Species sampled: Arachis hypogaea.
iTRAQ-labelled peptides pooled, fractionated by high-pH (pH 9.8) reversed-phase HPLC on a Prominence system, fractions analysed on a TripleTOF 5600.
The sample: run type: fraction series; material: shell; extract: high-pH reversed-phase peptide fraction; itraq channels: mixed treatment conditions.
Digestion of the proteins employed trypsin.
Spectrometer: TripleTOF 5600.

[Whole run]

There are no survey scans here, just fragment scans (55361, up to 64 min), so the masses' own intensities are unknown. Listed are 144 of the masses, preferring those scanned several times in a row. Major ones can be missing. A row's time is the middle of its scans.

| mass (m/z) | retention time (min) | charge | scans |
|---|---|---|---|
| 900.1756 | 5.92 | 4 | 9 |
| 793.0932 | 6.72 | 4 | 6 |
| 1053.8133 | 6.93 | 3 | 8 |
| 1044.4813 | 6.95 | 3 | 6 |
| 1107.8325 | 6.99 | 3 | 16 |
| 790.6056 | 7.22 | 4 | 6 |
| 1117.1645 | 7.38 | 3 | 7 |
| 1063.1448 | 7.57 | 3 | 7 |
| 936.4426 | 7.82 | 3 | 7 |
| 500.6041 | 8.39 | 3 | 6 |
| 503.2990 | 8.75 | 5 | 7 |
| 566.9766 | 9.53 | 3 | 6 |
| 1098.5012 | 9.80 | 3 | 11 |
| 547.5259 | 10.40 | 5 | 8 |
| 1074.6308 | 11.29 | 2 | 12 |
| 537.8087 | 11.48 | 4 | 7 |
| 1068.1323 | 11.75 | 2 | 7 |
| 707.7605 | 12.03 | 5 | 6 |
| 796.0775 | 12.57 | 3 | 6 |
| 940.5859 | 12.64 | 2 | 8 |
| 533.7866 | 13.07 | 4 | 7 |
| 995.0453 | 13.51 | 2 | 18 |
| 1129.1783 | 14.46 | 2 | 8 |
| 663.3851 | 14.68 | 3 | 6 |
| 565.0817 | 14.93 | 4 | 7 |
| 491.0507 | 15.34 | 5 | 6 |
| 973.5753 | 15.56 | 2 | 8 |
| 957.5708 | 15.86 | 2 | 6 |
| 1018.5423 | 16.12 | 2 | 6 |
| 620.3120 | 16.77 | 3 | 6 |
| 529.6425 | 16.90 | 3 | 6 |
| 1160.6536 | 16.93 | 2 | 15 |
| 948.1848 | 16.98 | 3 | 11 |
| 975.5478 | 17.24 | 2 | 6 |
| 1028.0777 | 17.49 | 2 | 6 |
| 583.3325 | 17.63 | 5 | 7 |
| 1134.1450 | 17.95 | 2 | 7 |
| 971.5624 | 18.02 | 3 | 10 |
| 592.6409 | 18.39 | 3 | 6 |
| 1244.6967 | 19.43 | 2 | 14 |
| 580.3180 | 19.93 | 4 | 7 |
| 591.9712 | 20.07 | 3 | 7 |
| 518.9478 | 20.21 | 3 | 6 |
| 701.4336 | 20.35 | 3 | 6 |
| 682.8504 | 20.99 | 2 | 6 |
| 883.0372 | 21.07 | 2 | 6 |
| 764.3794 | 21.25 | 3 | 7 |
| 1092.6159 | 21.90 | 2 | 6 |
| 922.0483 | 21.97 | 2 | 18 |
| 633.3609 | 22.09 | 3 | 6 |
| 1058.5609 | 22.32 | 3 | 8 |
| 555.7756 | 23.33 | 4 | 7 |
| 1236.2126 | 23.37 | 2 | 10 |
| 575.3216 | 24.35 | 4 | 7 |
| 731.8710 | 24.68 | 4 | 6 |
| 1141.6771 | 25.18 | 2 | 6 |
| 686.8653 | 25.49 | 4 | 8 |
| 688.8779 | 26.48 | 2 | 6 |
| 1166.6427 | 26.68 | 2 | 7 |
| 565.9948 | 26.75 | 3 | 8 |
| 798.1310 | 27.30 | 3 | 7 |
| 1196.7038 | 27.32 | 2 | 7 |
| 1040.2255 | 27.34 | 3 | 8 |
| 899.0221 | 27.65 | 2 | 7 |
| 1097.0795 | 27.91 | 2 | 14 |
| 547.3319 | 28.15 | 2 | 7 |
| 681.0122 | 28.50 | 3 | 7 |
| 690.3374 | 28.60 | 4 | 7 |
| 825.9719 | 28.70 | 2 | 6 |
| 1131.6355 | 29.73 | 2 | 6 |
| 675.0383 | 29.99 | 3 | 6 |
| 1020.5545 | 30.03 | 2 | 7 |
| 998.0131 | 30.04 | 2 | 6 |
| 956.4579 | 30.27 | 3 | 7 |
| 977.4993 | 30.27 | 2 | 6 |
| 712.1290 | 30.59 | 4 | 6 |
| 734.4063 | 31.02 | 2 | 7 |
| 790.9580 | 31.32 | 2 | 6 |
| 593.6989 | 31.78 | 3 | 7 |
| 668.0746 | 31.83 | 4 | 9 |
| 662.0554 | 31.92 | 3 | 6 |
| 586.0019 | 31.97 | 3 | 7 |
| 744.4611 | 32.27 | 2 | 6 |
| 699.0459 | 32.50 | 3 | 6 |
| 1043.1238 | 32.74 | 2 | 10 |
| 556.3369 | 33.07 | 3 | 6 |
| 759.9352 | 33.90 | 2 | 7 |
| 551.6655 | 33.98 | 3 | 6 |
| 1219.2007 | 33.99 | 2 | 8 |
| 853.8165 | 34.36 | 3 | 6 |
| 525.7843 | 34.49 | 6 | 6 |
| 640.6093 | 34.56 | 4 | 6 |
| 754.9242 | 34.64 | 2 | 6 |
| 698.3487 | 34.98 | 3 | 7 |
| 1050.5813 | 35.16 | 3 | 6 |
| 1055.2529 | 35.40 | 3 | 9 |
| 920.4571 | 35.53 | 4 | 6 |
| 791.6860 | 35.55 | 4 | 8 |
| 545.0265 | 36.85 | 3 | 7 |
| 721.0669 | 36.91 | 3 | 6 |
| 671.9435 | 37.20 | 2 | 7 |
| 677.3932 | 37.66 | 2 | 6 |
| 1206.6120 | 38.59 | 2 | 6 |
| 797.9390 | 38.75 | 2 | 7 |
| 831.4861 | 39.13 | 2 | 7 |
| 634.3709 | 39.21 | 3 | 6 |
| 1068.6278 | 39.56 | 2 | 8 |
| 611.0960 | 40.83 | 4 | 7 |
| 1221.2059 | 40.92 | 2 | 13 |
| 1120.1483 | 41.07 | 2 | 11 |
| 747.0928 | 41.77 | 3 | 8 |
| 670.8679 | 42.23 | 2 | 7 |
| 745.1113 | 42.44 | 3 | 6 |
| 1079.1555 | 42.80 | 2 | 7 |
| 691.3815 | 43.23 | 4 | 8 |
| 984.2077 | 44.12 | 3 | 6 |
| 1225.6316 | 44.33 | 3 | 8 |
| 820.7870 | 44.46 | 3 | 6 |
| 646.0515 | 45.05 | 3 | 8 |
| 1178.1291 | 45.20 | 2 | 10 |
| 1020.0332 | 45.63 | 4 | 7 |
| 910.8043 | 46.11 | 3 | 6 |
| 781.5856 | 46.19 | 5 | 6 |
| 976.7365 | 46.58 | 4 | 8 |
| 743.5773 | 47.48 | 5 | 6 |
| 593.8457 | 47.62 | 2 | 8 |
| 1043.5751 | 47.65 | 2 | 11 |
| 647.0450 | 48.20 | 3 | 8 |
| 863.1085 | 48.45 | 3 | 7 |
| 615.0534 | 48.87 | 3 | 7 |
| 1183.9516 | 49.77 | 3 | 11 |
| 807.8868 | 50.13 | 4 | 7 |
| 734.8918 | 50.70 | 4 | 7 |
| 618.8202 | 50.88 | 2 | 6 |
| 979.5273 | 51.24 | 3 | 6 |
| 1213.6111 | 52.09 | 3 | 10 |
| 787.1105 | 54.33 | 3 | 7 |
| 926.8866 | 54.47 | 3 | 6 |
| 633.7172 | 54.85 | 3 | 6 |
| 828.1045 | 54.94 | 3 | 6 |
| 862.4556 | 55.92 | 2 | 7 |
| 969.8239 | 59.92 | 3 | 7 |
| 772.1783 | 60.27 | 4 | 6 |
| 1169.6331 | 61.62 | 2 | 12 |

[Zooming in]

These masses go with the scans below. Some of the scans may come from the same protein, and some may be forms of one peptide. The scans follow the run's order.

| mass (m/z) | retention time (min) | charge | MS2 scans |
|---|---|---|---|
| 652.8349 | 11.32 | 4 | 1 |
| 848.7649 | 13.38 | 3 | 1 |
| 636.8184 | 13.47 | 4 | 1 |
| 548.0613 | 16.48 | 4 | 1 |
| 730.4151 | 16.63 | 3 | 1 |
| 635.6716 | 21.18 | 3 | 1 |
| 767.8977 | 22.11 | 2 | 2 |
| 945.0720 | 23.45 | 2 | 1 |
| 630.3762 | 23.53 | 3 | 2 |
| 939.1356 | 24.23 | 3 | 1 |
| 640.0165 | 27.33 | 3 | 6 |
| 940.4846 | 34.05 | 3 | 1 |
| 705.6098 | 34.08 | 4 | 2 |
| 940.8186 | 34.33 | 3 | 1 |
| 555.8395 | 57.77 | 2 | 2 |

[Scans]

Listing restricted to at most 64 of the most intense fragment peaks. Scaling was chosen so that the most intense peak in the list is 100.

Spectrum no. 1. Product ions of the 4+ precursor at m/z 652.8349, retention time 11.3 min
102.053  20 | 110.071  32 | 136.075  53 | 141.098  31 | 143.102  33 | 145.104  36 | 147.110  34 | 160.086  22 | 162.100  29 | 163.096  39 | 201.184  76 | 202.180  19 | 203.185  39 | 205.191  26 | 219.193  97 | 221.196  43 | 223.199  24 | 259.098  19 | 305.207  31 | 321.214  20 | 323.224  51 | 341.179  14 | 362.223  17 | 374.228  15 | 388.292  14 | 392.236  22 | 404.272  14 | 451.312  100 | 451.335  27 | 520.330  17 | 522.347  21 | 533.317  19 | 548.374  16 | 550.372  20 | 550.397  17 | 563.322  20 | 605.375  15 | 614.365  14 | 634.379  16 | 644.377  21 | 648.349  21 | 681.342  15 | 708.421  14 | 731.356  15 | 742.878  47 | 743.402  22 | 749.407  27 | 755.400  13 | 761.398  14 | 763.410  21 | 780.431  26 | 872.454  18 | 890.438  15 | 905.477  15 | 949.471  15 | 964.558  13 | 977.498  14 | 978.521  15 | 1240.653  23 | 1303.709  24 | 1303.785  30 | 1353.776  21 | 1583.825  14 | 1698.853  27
Matches:
#1 (+304.21)-SK(+304.21)WDDEDVDEN(+0.98)DVK(+304.21) with an M+1 precursor, probability 0.50
#2 (+304.21)-SK(+304.21)WDDEDVDENDVK(+304.21) with an M+2 precursor, probability 0.20
#3 anything else, probability 0.30
Protein: Eukaryotic translation initiation factor 3 subunit J (Ahy_B05g074405, A0A444YYT7), if the peptide is right
Peak labels, taking the likeliest candidate: 451.312 [y1], 550.397 [y2], 780.431 [y4], 392.236 [b1], 563.322 [b4^2+], 1240.653 [b5], 742.878 [b7^2+], 1583.825 [b8], 1698.853 [b9], 763.410 [y4-NH3]

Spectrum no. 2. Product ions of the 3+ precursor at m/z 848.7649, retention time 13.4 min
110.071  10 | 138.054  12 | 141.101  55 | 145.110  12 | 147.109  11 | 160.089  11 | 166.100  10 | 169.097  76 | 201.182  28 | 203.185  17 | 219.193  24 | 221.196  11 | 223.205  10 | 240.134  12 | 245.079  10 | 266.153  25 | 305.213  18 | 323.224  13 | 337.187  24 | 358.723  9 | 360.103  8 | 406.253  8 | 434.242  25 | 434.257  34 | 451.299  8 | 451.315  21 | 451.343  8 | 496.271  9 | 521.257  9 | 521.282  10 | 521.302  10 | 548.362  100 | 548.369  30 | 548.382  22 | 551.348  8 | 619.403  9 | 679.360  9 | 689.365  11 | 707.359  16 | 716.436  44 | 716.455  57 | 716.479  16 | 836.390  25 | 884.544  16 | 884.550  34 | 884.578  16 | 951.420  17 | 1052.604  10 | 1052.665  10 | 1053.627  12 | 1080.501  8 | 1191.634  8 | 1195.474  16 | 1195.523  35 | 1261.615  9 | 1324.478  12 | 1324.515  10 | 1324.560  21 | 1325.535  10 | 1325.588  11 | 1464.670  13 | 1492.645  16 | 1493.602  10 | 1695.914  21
Matches:
#1 (+304.21)-ESWEDEDEPAPAPAPAPK(+304.21), probability 0.99
Protein: a variant or close relative of Eukaryotic translation initiation factor 3 subunit J (Ahy_B05g074405, A0A444YYT7)
Peak labels: 451.315 [y1], 548.369 [y2], 619.403 [y3], 716.455 [y4], 884.550 [y6], 434.257 [b1], 521.282 [b2], 707.359 [b3], 836.390 [b4], 951.420 [b5], 1195.523 [b7], 1324.560 [b8], 1492.645 [b10], 689.365 [b3-H2O], 406.253 [a1], 679.360 [a3], 240.134 [internal APA], 337.187 [internal PAPA], 360.103 [internal DED], 305.213 [whole tag]

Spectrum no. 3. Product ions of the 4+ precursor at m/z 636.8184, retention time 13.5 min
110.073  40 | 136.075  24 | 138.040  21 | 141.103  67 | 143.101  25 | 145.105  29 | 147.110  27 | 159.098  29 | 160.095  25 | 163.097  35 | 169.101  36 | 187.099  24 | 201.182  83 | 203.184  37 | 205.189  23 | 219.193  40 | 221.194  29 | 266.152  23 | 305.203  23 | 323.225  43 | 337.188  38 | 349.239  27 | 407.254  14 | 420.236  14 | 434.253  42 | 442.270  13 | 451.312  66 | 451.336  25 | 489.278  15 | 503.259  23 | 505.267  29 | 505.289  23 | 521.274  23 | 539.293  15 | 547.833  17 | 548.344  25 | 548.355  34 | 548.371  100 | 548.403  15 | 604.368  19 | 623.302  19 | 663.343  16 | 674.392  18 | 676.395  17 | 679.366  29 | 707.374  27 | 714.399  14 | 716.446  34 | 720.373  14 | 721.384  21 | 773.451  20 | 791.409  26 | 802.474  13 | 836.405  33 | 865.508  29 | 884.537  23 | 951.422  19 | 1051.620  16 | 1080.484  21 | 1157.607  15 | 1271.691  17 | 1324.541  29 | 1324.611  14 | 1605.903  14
The same neutral mass as scan 2, at another charge and at about the same time. Shared peaks include that scan's b3, b4, b5, b8, y1, y2, y4 and y6.
Matches:
#1 (+304.21)-ESWEDEDEPAPAPAPAPK(+304.21), probability 0.99
Protein: a variant or close relative of Eukaryotic translation initiation factor 3 subunit J (Ahy_B05g074405, A0A444YYT7)
Peak labels: 451.312 [y1], 548.371 [y2], 716.446 [y4], 884.537 [y6], 434.253 [b1], 521.274 [b2], 707.374 [b3], 836.405 [b4], 951.422 [b5], 1080.484 [b6], 1324.541 [b8], 679.366 [a3], 337.188 [internal PAPA]

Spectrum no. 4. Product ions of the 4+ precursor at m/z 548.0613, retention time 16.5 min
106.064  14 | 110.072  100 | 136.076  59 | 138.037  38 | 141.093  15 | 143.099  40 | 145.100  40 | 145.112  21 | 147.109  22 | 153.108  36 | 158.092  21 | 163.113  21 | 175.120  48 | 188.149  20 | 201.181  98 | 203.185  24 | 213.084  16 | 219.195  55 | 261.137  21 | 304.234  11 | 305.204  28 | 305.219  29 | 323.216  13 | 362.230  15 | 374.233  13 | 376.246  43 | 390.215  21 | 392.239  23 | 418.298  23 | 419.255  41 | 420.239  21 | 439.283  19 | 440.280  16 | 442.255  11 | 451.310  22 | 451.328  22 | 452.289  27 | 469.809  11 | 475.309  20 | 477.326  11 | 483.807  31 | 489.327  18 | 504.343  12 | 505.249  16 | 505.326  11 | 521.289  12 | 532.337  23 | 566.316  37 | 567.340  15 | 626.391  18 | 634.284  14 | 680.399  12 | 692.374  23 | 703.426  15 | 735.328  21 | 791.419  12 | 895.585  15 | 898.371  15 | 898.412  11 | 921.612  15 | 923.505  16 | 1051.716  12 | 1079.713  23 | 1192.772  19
Matches:
#1 (+304.21)-K(+304.21)GTAILVYTEDQSR, probability 0.99
Protein: DEAD-box ATP-dependent RNA helicase 53 (Ahy_A07g031452, A0A445C3Y5)
Peak labels: 175.120 [y1], 390.215 [y3], 634.284 [y5], 735.328 [y6], 895.585 [b3], 483.807 [b4^2+], 1079.713 [b5], 1192.772 [b6], 158.092 [y1-NH3], 439.283 [b3-H2O^2+], 475.309 [b4-NH3^2+], 1051.716 [a5], 136.076 [Y immonium]

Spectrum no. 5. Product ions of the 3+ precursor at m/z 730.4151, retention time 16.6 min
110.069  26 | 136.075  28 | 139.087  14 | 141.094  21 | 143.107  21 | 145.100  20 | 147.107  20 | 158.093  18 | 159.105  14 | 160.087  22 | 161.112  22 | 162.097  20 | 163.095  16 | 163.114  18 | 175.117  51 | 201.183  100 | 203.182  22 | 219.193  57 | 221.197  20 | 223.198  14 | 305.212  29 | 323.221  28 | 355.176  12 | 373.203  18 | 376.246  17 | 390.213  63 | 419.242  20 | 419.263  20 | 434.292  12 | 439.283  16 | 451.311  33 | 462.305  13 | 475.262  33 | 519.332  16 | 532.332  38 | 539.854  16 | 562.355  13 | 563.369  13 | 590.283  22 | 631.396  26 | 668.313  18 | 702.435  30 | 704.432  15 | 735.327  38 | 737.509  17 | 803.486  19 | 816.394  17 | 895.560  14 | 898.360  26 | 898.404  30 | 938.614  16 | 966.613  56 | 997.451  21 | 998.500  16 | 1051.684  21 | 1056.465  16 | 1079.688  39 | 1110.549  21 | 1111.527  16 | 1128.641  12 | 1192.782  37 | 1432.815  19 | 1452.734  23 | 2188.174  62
The same neutral mass as scan 4, at another charge and at about the same time. Recurring here: scan 4's b6, y1, y3 and y6.
Matches:
#1 (+304.21)-K(+304.21)GTAILVYTEDQSR, probability 0.99
Protein: DEAD-box ATP-dependent RNA helicase 53 (Ahy_A07g031452, A0A445C3Y5)
Peak labels: 175.117 [y1], 390.213 [y3], 735.327 [y6], 898.404 [y7], 997.451 [y8], 1110.549 [y9], 1452.734 [y13], 737.509 [b1], 966.613 [b4], 1079.688 [b5], 1192.782 [b6], 158.093 [y1-NH3], 439.283 [b3-H2O^2+], 938.614 [a4], 136.075 [Y immonium], 305.212 [whole tag]

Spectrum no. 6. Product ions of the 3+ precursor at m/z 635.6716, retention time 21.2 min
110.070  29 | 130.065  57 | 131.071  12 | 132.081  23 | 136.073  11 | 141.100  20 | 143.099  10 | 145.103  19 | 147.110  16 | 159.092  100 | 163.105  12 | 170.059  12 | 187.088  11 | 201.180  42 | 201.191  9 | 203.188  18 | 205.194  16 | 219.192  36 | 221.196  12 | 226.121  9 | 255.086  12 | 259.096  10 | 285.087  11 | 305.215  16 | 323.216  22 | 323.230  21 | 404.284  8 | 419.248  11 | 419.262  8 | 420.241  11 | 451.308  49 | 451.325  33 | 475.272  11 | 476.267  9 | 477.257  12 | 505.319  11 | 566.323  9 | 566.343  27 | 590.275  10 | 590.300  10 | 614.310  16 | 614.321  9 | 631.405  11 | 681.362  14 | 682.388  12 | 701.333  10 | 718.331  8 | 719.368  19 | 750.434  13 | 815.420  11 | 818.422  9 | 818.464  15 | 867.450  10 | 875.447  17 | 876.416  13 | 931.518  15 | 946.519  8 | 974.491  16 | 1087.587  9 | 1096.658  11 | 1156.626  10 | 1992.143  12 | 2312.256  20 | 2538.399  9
Matches:
#1 (+304.21)-N(+0.98)GHFNVLVATDVASR, probability 0.70
#2 anything else, probability 0.30
Protein: DEAD-box ATP-dependent RNA helicase 53 (Ahy_A07g031452, A0A445C3Y5), if the peptide is right
Peak labels: 719.368 [y7], 818.422 [y8], 931.518 [y9], 420.241 [b1], 477.257 [b2], 614.321 [b3], 875.447 [b5], 974.491 [b6], 1087.587 [b7], 110.070 [H immonium], 305.215 [whole tag]

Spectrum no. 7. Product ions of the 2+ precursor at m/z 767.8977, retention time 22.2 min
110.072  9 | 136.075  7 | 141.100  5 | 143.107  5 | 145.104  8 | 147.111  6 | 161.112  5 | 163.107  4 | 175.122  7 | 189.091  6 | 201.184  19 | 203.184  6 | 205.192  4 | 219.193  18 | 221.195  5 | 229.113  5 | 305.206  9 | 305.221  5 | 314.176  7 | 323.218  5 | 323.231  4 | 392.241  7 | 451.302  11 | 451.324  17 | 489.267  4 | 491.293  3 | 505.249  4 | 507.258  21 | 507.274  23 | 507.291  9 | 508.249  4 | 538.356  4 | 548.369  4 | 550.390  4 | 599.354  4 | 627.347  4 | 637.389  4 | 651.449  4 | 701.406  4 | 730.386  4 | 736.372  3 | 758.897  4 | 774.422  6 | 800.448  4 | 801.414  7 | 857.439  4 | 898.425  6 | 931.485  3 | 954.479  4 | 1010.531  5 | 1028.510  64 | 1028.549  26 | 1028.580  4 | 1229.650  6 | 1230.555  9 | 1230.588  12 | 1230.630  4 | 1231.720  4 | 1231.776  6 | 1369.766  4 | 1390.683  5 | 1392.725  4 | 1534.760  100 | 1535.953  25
Matches:
#1 (+304.21)-SDPMYIVYSR, probability 0.98
Protein: Methyltransferase type 11 domain-containing protein (Ahy_A05g023365, A0A445D3B2)
Peak labels: 175.122 [y1], 931.485 [y7], 1028.510 [y8], 392.241 [b1], 507.274 [b2], 898.425 [b5], 507.258 [y4-NH3], 1010.531 [y8-H2O], 489.267 [b2-H2O], 758.897 [prec-H2O^2+], 505.249 [internal PMYI], 136.075 [Y immonium]

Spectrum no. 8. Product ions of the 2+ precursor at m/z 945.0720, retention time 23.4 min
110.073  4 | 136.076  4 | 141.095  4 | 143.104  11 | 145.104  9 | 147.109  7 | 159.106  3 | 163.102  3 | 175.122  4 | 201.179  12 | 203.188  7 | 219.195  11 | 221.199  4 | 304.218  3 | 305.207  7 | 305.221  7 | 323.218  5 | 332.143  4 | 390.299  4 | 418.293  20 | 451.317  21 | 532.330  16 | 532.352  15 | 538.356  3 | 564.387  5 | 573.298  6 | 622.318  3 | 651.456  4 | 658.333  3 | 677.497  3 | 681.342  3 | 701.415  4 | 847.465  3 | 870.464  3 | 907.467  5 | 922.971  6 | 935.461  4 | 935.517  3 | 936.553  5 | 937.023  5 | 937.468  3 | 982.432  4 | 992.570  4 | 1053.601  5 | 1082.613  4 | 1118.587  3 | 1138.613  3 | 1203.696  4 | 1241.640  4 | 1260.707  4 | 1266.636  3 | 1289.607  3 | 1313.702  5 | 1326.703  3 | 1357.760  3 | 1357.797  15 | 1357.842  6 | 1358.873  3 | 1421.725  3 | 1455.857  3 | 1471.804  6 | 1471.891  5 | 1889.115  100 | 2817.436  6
Matches:
#1 (+304.21)-INPGPSVNEILK(+304.21), probability 0.90
Protein: Methyltransferase type 11 domain-containing protein (Ahy_A05g023365, A0A445D3B2)
Peak labels: 451.317 [y1], 677.497 [y3], 1357.797 [y10], 418.293 [b1], 532.330 [b2], 390.299 [a1], 936.553 [prec-NH3^2+]

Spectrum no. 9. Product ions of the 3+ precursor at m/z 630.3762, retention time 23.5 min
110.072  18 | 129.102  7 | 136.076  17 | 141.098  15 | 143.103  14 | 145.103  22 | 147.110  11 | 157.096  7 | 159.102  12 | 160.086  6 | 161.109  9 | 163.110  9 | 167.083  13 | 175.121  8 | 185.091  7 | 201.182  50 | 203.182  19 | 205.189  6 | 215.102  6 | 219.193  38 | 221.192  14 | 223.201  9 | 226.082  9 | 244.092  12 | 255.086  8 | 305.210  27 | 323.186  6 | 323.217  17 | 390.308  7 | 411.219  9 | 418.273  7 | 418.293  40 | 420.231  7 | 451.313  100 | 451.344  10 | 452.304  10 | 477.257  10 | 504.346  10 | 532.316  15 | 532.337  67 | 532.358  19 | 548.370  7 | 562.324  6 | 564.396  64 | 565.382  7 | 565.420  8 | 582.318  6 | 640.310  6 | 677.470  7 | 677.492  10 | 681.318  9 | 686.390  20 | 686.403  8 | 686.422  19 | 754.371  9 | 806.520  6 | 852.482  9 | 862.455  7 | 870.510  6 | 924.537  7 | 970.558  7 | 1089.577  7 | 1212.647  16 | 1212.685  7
The same neutral mass as scan 8, at another charge and at about the same time. Shared peaks include that scan's b1, b2, y1 and y3.
Matches:
#1 (+304.21)-INPGPSVNEILK(+304.21), probability 0.99
Protein: Methyltransferase type 11 domain-containing protein (Ahy_A05g023365, A0A445D3B2)
Peak labels: 451.313 [y1], 564.396 [y2], 677.492 [y3], 806.520 [y4], 418.293 [b1], 532.337 [b2], 686.422 [b4], 870.510 [b6], 1212.647 [b9], 852.482 [b6-H2O], 390.308 [a1], 504.346 [a2], 305.210 [whole tag]

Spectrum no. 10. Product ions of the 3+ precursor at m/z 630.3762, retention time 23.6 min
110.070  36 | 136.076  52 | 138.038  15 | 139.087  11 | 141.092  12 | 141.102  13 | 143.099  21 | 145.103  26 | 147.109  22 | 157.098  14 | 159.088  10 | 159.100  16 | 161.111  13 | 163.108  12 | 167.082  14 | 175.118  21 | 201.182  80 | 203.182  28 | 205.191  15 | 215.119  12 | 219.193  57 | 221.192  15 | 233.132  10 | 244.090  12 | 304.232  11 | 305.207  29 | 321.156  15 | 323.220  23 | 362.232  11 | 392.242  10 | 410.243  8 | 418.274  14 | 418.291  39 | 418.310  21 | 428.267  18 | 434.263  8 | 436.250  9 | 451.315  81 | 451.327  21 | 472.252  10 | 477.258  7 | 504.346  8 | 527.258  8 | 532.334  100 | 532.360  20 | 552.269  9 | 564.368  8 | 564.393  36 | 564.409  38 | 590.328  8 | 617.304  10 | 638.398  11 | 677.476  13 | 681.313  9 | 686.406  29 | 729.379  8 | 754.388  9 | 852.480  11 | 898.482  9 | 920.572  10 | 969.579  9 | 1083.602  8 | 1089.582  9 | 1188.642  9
The same precursor as scan 9 and at about the same time. The peaks in common include that scan's b1, b2, b4, y1, y2 and y3.
Matches:
#1 (+304.21)-INPGPSVNEILK(+304.21), probability 0.99
Protein: Methyltransferase type 11 domain-containing protein (Ahy_A05g023365, A0A445D3B2)
Peak labels: 451.315 [y1], 564.409 [y2], 677.476 [y3], 920.572 [y5], 418.291 [b1], 532.334 [b2], 686.406 [b4], 969.579 [b7], 1083.602 [b8], 852.480 [b6-H2O], 504.346 [a2], 552.269 [internal PGPSVN], 305.207 [whole tag]

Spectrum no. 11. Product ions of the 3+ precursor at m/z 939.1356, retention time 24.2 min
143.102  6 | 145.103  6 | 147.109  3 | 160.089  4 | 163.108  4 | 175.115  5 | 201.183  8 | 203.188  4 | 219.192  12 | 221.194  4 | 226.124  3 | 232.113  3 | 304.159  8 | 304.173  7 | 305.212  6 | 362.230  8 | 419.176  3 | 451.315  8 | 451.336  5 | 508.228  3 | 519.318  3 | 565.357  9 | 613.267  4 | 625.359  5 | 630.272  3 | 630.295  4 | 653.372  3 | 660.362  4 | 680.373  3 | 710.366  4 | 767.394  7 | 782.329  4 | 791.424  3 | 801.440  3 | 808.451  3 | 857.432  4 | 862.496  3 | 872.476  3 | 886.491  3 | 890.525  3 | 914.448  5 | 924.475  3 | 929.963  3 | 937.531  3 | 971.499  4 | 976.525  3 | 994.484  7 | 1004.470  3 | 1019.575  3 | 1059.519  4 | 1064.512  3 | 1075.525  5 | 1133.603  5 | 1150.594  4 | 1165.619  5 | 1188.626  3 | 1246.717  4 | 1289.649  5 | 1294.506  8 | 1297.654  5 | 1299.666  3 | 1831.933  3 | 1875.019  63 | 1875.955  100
Matches:
#1 (+304.21)-SGGFGGFGSSQSSAFGVADQN(+0.98)NK(+304.21), probability 0.85
#2 anything else, probability 0.15
Protein: DEAD-box ATP-dependent RNA helicase 53 (Ahy_A07g031452, A0A445C3Y5)
Peak labels: 451.315 [y1], 565.357 [y2], 680.373 [y3], 808.451 [y4], 1150.594 [y8], 1297.654 [y9], 710.366 [b5], 767.394 [b6], 914.448 [b7], 971.499 [b8], 791.424 [y4-NH3], 305.212 [whole tag]

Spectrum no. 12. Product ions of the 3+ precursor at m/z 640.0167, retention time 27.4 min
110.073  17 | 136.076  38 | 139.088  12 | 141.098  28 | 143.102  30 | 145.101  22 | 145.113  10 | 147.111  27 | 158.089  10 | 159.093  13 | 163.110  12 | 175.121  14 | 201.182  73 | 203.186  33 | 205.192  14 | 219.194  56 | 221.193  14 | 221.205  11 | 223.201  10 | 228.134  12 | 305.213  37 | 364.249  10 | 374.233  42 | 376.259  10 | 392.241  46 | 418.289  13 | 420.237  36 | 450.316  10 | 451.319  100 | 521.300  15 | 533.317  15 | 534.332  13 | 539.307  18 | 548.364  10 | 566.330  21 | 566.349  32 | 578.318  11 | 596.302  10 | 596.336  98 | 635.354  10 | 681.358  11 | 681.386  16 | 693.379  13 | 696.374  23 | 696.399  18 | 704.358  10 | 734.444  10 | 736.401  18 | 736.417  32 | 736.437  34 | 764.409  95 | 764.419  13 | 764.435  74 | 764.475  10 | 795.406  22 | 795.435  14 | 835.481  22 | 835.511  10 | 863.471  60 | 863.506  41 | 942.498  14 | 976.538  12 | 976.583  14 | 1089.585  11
Matches:
#1 (+304.21)-SFGPAVIFNN(+0.98)DK(+304.21), probability 0.90
#2 (+304.21)-SFGPAVIFN(+0.98)NDK(+304.21), probability 0.10
Protein: Aquaporin (Ahy_B08g094080, A0A444Y824)
Peak labels, taking the likeliest candidate: 451.319 [y1], 566.349 [y2], 795.406 [y4], 942.498 [y5], 392.241 [b1], 539.307 [b2], 596.336 [b3], 693.379 [b4], 764.419 [b5], 863.506 [b6], 976.583 [b7], 521.300 [b2-H2O], 578.318 [b3-H2O], 364.249 [a1], 305.213 [whole tag]

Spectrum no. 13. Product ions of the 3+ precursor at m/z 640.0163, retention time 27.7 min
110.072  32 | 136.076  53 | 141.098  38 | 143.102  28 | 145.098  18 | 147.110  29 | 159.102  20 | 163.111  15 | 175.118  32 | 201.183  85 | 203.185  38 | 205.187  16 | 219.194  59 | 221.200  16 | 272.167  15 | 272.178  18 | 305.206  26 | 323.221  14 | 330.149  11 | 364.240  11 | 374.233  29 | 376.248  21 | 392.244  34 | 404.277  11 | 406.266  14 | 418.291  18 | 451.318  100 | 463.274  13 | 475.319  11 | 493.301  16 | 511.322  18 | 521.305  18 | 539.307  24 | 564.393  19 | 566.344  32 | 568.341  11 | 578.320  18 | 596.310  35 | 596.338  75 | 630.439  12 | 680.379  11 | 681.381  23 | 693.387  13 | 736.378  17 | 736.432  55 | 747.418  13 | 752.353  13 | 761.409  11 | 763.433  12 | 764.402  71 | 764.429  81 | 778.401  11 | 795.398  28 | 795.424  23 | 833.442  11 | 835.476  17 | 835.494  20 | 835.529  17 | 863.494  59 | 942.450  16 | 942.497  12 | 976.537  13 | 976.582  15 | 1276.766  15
The same precursor as scan 12 and at about the same time. Shared peaks include that scan's b4, b5, b6, b7, y1, y2, y4 and y5.
Matches:
#1 (+304.21)-SFGPAVIFNN(+0.98)DK(+304.21), probability 0.60
#2 (+304.21)-SFGPAVIFN(+0.98)NDK(+304.21), probability 0.35
Protein: Aquaporin (Ahy_B08g094080, A0A444Y824)
Peak labels, taking the likeliest candidate: 451.318 [y1], 566.344 [y2], 681.381 [y3], 795.424 [y4], 942.497 [y5], 392.244 [b1], 539.307 [b2], 596.338 [b3], 693.387 [b4], 764.429 [b5], 863.494 [b6], 976.582 [b7], 778.401 [y4-NH3], 521.305 [b2-H2O], 578.320 [b3-H2O], 511.322 [a2], 568.341 [a3], 736.432 [a5]

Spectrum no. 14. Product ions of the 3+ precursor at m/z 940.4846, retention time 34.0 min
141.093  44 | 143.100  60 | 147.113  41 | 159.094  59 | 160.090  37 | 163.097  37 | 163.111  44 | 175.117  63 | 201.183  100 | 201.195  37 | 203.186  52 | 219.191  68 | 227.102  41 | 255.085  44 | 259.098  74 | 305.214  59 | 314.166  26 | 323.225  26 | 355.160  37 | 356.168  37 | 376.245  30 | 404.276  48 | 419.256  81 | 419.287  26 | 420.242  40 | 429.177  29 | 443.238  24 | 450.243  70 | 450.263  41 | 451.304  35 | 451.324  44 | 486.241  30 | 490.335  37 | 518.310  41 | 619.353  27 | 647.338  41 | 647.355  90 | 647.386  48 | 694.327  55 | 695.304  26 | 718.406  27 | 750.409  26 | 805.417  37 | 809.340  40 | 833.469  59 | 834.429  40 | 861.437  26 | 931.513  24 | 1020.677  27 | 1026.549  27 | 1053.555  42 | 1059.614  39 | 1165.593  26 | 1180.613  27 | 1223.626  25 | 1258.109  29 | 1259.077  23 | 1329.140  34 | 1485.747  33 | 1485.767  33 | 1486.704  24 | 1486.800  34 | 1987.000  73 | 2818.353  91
Matches:
#1 (+304.21)-NVEWPEQFPFK(+304.21)DEDFQR, probability 0.99
Protein: Methyltransferase type 11 domain-containing protein (Ahy_A05g023365, A0A445D3B2)
Peak labels: 175.117 [y1], 450.243 [y3], 694.327 [y5], 809.340 [y6], 1485.767 [y9], 1987.000 [y13], 419.256 [b1], 647.355 [b3], 1223.626 [y7-H2O], 490.335 [a2], 355.160 [internal PEQ], 159.094 [W immonium], 305.214 [whole tag]

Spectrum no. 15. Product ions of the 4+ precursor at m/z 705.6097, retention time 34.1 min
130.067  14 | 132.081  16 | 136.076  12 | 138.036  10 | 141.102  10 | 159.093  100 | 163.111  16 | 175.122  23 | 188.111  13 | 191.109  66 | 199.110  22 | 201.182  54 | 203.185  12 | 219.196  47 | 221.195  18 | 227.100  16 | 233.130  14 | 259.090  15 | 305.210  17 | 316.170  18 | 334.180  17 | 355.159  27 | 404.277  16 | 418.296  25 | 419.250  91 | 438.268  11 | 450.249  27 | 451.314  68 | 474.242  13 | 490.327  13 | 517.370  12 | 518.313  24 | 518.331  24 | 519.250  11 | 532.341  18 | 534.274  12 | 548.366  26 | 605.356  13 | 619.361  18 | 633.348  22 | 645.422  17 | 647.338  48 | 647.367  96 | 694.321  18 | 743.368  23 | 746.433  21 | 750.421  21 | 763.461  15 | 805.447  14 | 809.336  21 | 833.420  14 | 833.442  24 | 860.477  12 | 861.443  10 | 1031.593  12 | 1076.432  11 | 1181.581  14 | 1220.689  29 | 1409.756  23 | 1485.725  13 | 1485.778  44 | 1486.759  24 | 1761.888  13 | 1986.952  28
Same neutral mass as scan 14, in a different charge state and at about the same time. The peaks in common include that scan's b1, b3, y1, y3, y5, y6 and y9.
Matches:
#1 (+304.21)-NVEWPEQFPFK(+304.21)DEDFQR, probability 0.99
Protein: Methyltransferase type 11 domain-containing protein (Ahy_A05g023365, A0A445D3B2)
Peak labels: 175.122 [y1], 450.249 [y3], 694.321 [y5], 809.336 [y6], 1485.778 [y9], 1986.952 [y13], 419.250 [b1], 518.331 [b2], 647.367 [b3], 833.442 [b4], 490.327 [a2], 619.361 [a3], 355.159 [internal PEQ], 159.093 [W immonium]

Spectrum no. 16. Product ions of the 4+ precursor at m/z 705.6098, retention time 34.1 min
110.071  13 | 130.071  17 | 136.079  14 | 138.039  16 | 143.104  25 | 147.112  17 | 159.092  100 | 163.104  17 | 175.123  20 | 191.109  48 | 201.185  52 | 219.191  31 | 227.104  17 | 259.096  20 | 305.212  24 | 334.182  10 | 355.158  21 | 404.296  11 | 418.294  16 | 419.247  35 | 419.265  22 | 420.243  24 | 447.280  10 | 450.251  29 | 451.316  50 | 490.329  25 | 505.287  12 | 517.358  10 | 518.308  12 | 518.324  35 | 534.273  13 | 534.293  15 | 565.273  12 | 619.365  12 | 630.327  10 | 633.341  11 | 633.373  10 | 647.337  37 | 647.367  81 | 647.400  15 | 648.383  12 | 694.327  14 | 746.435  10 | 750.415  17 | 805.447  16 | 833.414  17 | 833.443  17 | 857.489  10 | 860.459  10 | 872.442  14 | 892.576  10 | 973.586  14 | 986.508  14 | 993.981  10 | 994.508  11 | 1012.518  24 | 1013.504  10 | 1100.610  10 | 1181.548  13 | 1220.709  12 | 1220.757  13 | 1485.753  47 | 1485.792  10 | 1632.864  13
The same precursor as scan 15 and at about the same time. Shared peaks include scan 15's b2, b3, b4, y3, y5 and y9.
Matches:
#1 (+304.21)-NVEWPEQFPFK(+304.21)DEDFQR, probability 0.99
Protein: Methyltransferase type 11 domain-containing protein (Ahy_A05g023365, A0A445D3B2)
Peak labels: 450.251 [y3], 565.273 [y4], 694.327 [y5], 1485.753 [y9], 1632.864 [y10], 993.981 [y13^2+], 518.324 [b2], 647.367 [b3], 833.443 [b4], 872.442 [y11-NH3^2+], 490.329 [a2], 619.365 [a3], 805.447 [a4], 159.092 [W immonium], 305.212 [whole tag]

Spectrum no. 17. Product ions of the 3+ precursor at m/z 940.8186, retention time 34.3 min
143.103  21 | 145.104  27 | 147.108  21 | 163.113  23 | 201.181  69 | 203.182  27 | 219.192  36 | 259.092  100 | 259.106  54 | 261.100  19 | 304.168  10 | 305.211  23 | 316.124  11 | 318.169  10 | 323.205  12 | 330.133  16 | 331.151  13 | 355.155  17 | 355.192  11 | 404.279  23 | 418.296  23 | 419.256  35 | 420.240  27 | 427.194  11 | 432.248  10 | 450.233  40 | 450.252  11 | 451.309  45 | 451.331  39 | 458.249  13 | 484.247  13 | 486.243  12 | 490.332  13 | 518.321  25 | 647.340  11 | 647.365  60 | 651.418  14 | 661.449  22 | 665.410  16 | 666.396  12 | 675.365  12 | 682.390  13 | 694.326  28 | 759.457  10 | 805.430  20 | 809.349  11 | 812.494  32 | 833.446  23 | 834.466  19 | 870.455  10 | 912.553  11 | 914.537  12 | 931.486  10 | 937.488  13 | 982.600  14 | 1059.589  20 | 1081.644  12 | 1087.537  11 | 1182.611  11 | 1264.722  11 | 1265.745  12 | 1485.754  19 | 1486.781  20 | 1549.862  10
Matches:
#1 (+304.21)-NVEWPEQFPFK(+304.21)DEDFQR with an M+1 precursor, probability 0.90
#2 (+304.21)-NVEWPEQ(+0.98)FPFK(+304.21)DEDFQR, probability 0.05
Protein: Methyltransferase type 11 domain-containing protein (Ahy_A05g023365, A0A445D3B2)
Peak labels, taking the likeliest candidate: 450.252 [y3], 694.326 [y5], 809.349 [y6], 1485.754 [y9], 419.256 [b1], 518.321 [b2], 647.365 [b3], 833.446 [b4], 490.332 [a2], 305.211 [whole tag]

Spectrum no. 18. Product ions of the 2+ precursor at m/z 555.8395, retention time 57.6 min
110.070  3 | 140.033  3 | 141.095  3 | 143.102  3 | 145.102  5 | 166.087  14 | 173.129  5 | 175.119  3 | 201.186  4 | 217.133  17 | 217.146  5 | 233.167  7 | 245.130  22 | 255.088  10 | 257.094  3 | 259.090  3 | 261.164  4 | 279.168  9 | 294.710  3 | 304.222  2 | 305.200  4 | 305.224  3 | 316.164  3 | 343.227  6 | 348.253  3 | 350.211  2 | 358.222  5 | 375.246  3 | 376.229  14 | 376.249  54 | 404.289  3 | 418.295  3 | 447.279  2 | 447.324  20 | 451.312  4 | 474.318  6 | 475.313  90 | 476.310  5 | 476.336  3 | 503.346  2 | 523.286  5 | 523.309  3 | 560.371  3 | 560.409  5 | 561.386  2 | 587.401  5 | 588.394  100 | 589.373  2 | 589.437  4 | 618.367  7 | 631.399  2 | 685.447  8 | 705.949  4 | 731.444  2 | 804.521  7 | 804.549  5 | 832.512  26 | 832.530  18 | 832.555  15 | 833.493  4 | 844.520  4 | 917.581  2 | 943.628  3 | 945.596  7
Matches:
#1 (+304.21)-AVIPFIF, probability 0.98
Protein: Steroid 5-alpha-reductase (DS421_19g662210, A0A6B9VCW3)
Peak labels: 166.087 [y1], 279.168 [y2], 523.286 [y4], 376.249 [b1], 475.313 [b2], 588.394 [b3], 685.447 [b4], 832.530 [b5], 945.596 [b6], 348.253 [a1], 447.324 [a2], 560.409 [a3], 804.521 [a5]

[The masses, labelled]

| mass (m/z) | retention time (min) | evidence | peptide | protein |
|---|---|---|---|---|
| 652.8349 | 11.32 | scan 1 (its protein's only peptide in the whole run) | (+304.21)-SK(+304.21)WDDEDVDEN(+0.98)DVK(+304.21) with an M+1 precursor (uncertain) | Eukaryotic translation initiation factor 3 subunit J (A0A444YYT7), if the peptide is right (rests on one peptide) |
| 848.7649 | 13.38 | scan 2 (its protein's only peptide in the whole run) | (+304.21)-ESWEDEDEPAPAPAPAPK(+304.21) | a variant or close relative of Eukaryotic translation initiation factor 3 subunit J (A0A444YYT7) (rests on one peptide) |
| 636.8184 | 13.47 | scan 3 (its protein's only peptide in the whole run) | (+304.21)-ESWEDEDEPAPAPAPAPK(+304.21) | a variant or close relative of Eukaryotic translation initiation factor 3 subunit J (A0A444YYT7) (rests on one peptide) |
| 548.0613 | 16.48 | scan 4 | (+304.21)-K(+304.21)GTAILVYTEDQSR | DEAD-box ATP-dependent RNA helicase 53 (A0A445C3Y5) |
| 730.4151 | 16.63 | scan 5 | (+304.21)-K(+304.21)GTAILVYTEDQSR | DEAD-box ATP-dependent RNA helicase 53 (A0A445C3Y5) |
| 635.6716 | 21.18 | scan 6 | (+304.21)-N(+0.98)GHFNVLVATDVASR (uncertain) | DEAD-box ATP-dependent RNA helicase 53 (A0A445C3Y5), if the peptide is right |
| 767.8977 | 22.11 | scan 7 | (+304.21)-SDPMYIVYSR | Methyltransferase type 11 domain-containing protein (A0A445D3B2) |
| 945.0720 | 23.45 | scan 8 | (+304.21)-INPGPSVNEILK(+304.21) | Methyltransferase type 11 domain-containing protein (A0A445D3B2) |
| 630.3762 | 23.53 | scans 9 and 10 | (+304.21)-INPGPSVNEILK(+304.21) | Methyltransferase type 11 domain-containing protein (A0A445D3B2) |
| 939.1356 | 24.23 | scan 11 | (+304.21)-SGGFGGFGSSQSSAFGVADQN(+0.98)NK(+304.21) | DEAD-box ATP-dependent RNA helicase 53 (A0A445C3Y5) |
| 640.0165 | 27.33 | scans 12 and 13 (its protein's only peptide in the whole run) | (+304.21)-SFGPAVIFNN(+0.98)DK(+304.21) (site uncertain) | Aquaporin (A0A444Y824) (rests on one peptide) |
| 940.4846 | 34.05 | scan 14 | (+304.21)-NVEWPEQFPFK(+304.21)DEDFQR | Methyltransferase type 11 domain-containing protein (A0A445D3B2) |
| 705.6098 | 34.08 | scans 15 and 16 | (+304.21)-NVEWPEQFPFK(+304.21)DEDFQR | Methyltransferase type 11 domain-containing protein (A0A445D3B2) |
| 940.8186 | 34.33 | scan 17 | (+304.21)-NVEWPEQFPFK(+304.21)DEDFQR with an M+1 precursor | Methyltransferase type 11 domain-containing protein (A0A445D3B2) |
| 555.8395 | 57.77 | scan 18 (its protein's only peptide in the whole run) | (+304.21)-AVIPFIF | Steroid 5-alpha-reductase (A0A6B9VCW3) (rests on one peptide) |

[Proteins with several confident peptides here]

- Scans 4, 5 and 11: 2 peptides of DEAD-box ATP-dependent RNA helicase 53 (Ahy_A07g031452, A0A445C3Y5). These scans cover residues 469-482 and 632-654 of its 657 residues. Scan 6 may belong here too.
- Scans 7, 8, 9, 10, 14, 15, 16 and 17: 3 peptides of Methyltransferase type 11 domain-containing protein (Ahy_A05g023365, A0A445D3B2). These scans cover residues 111-139 and 327-336 of its 341 residues.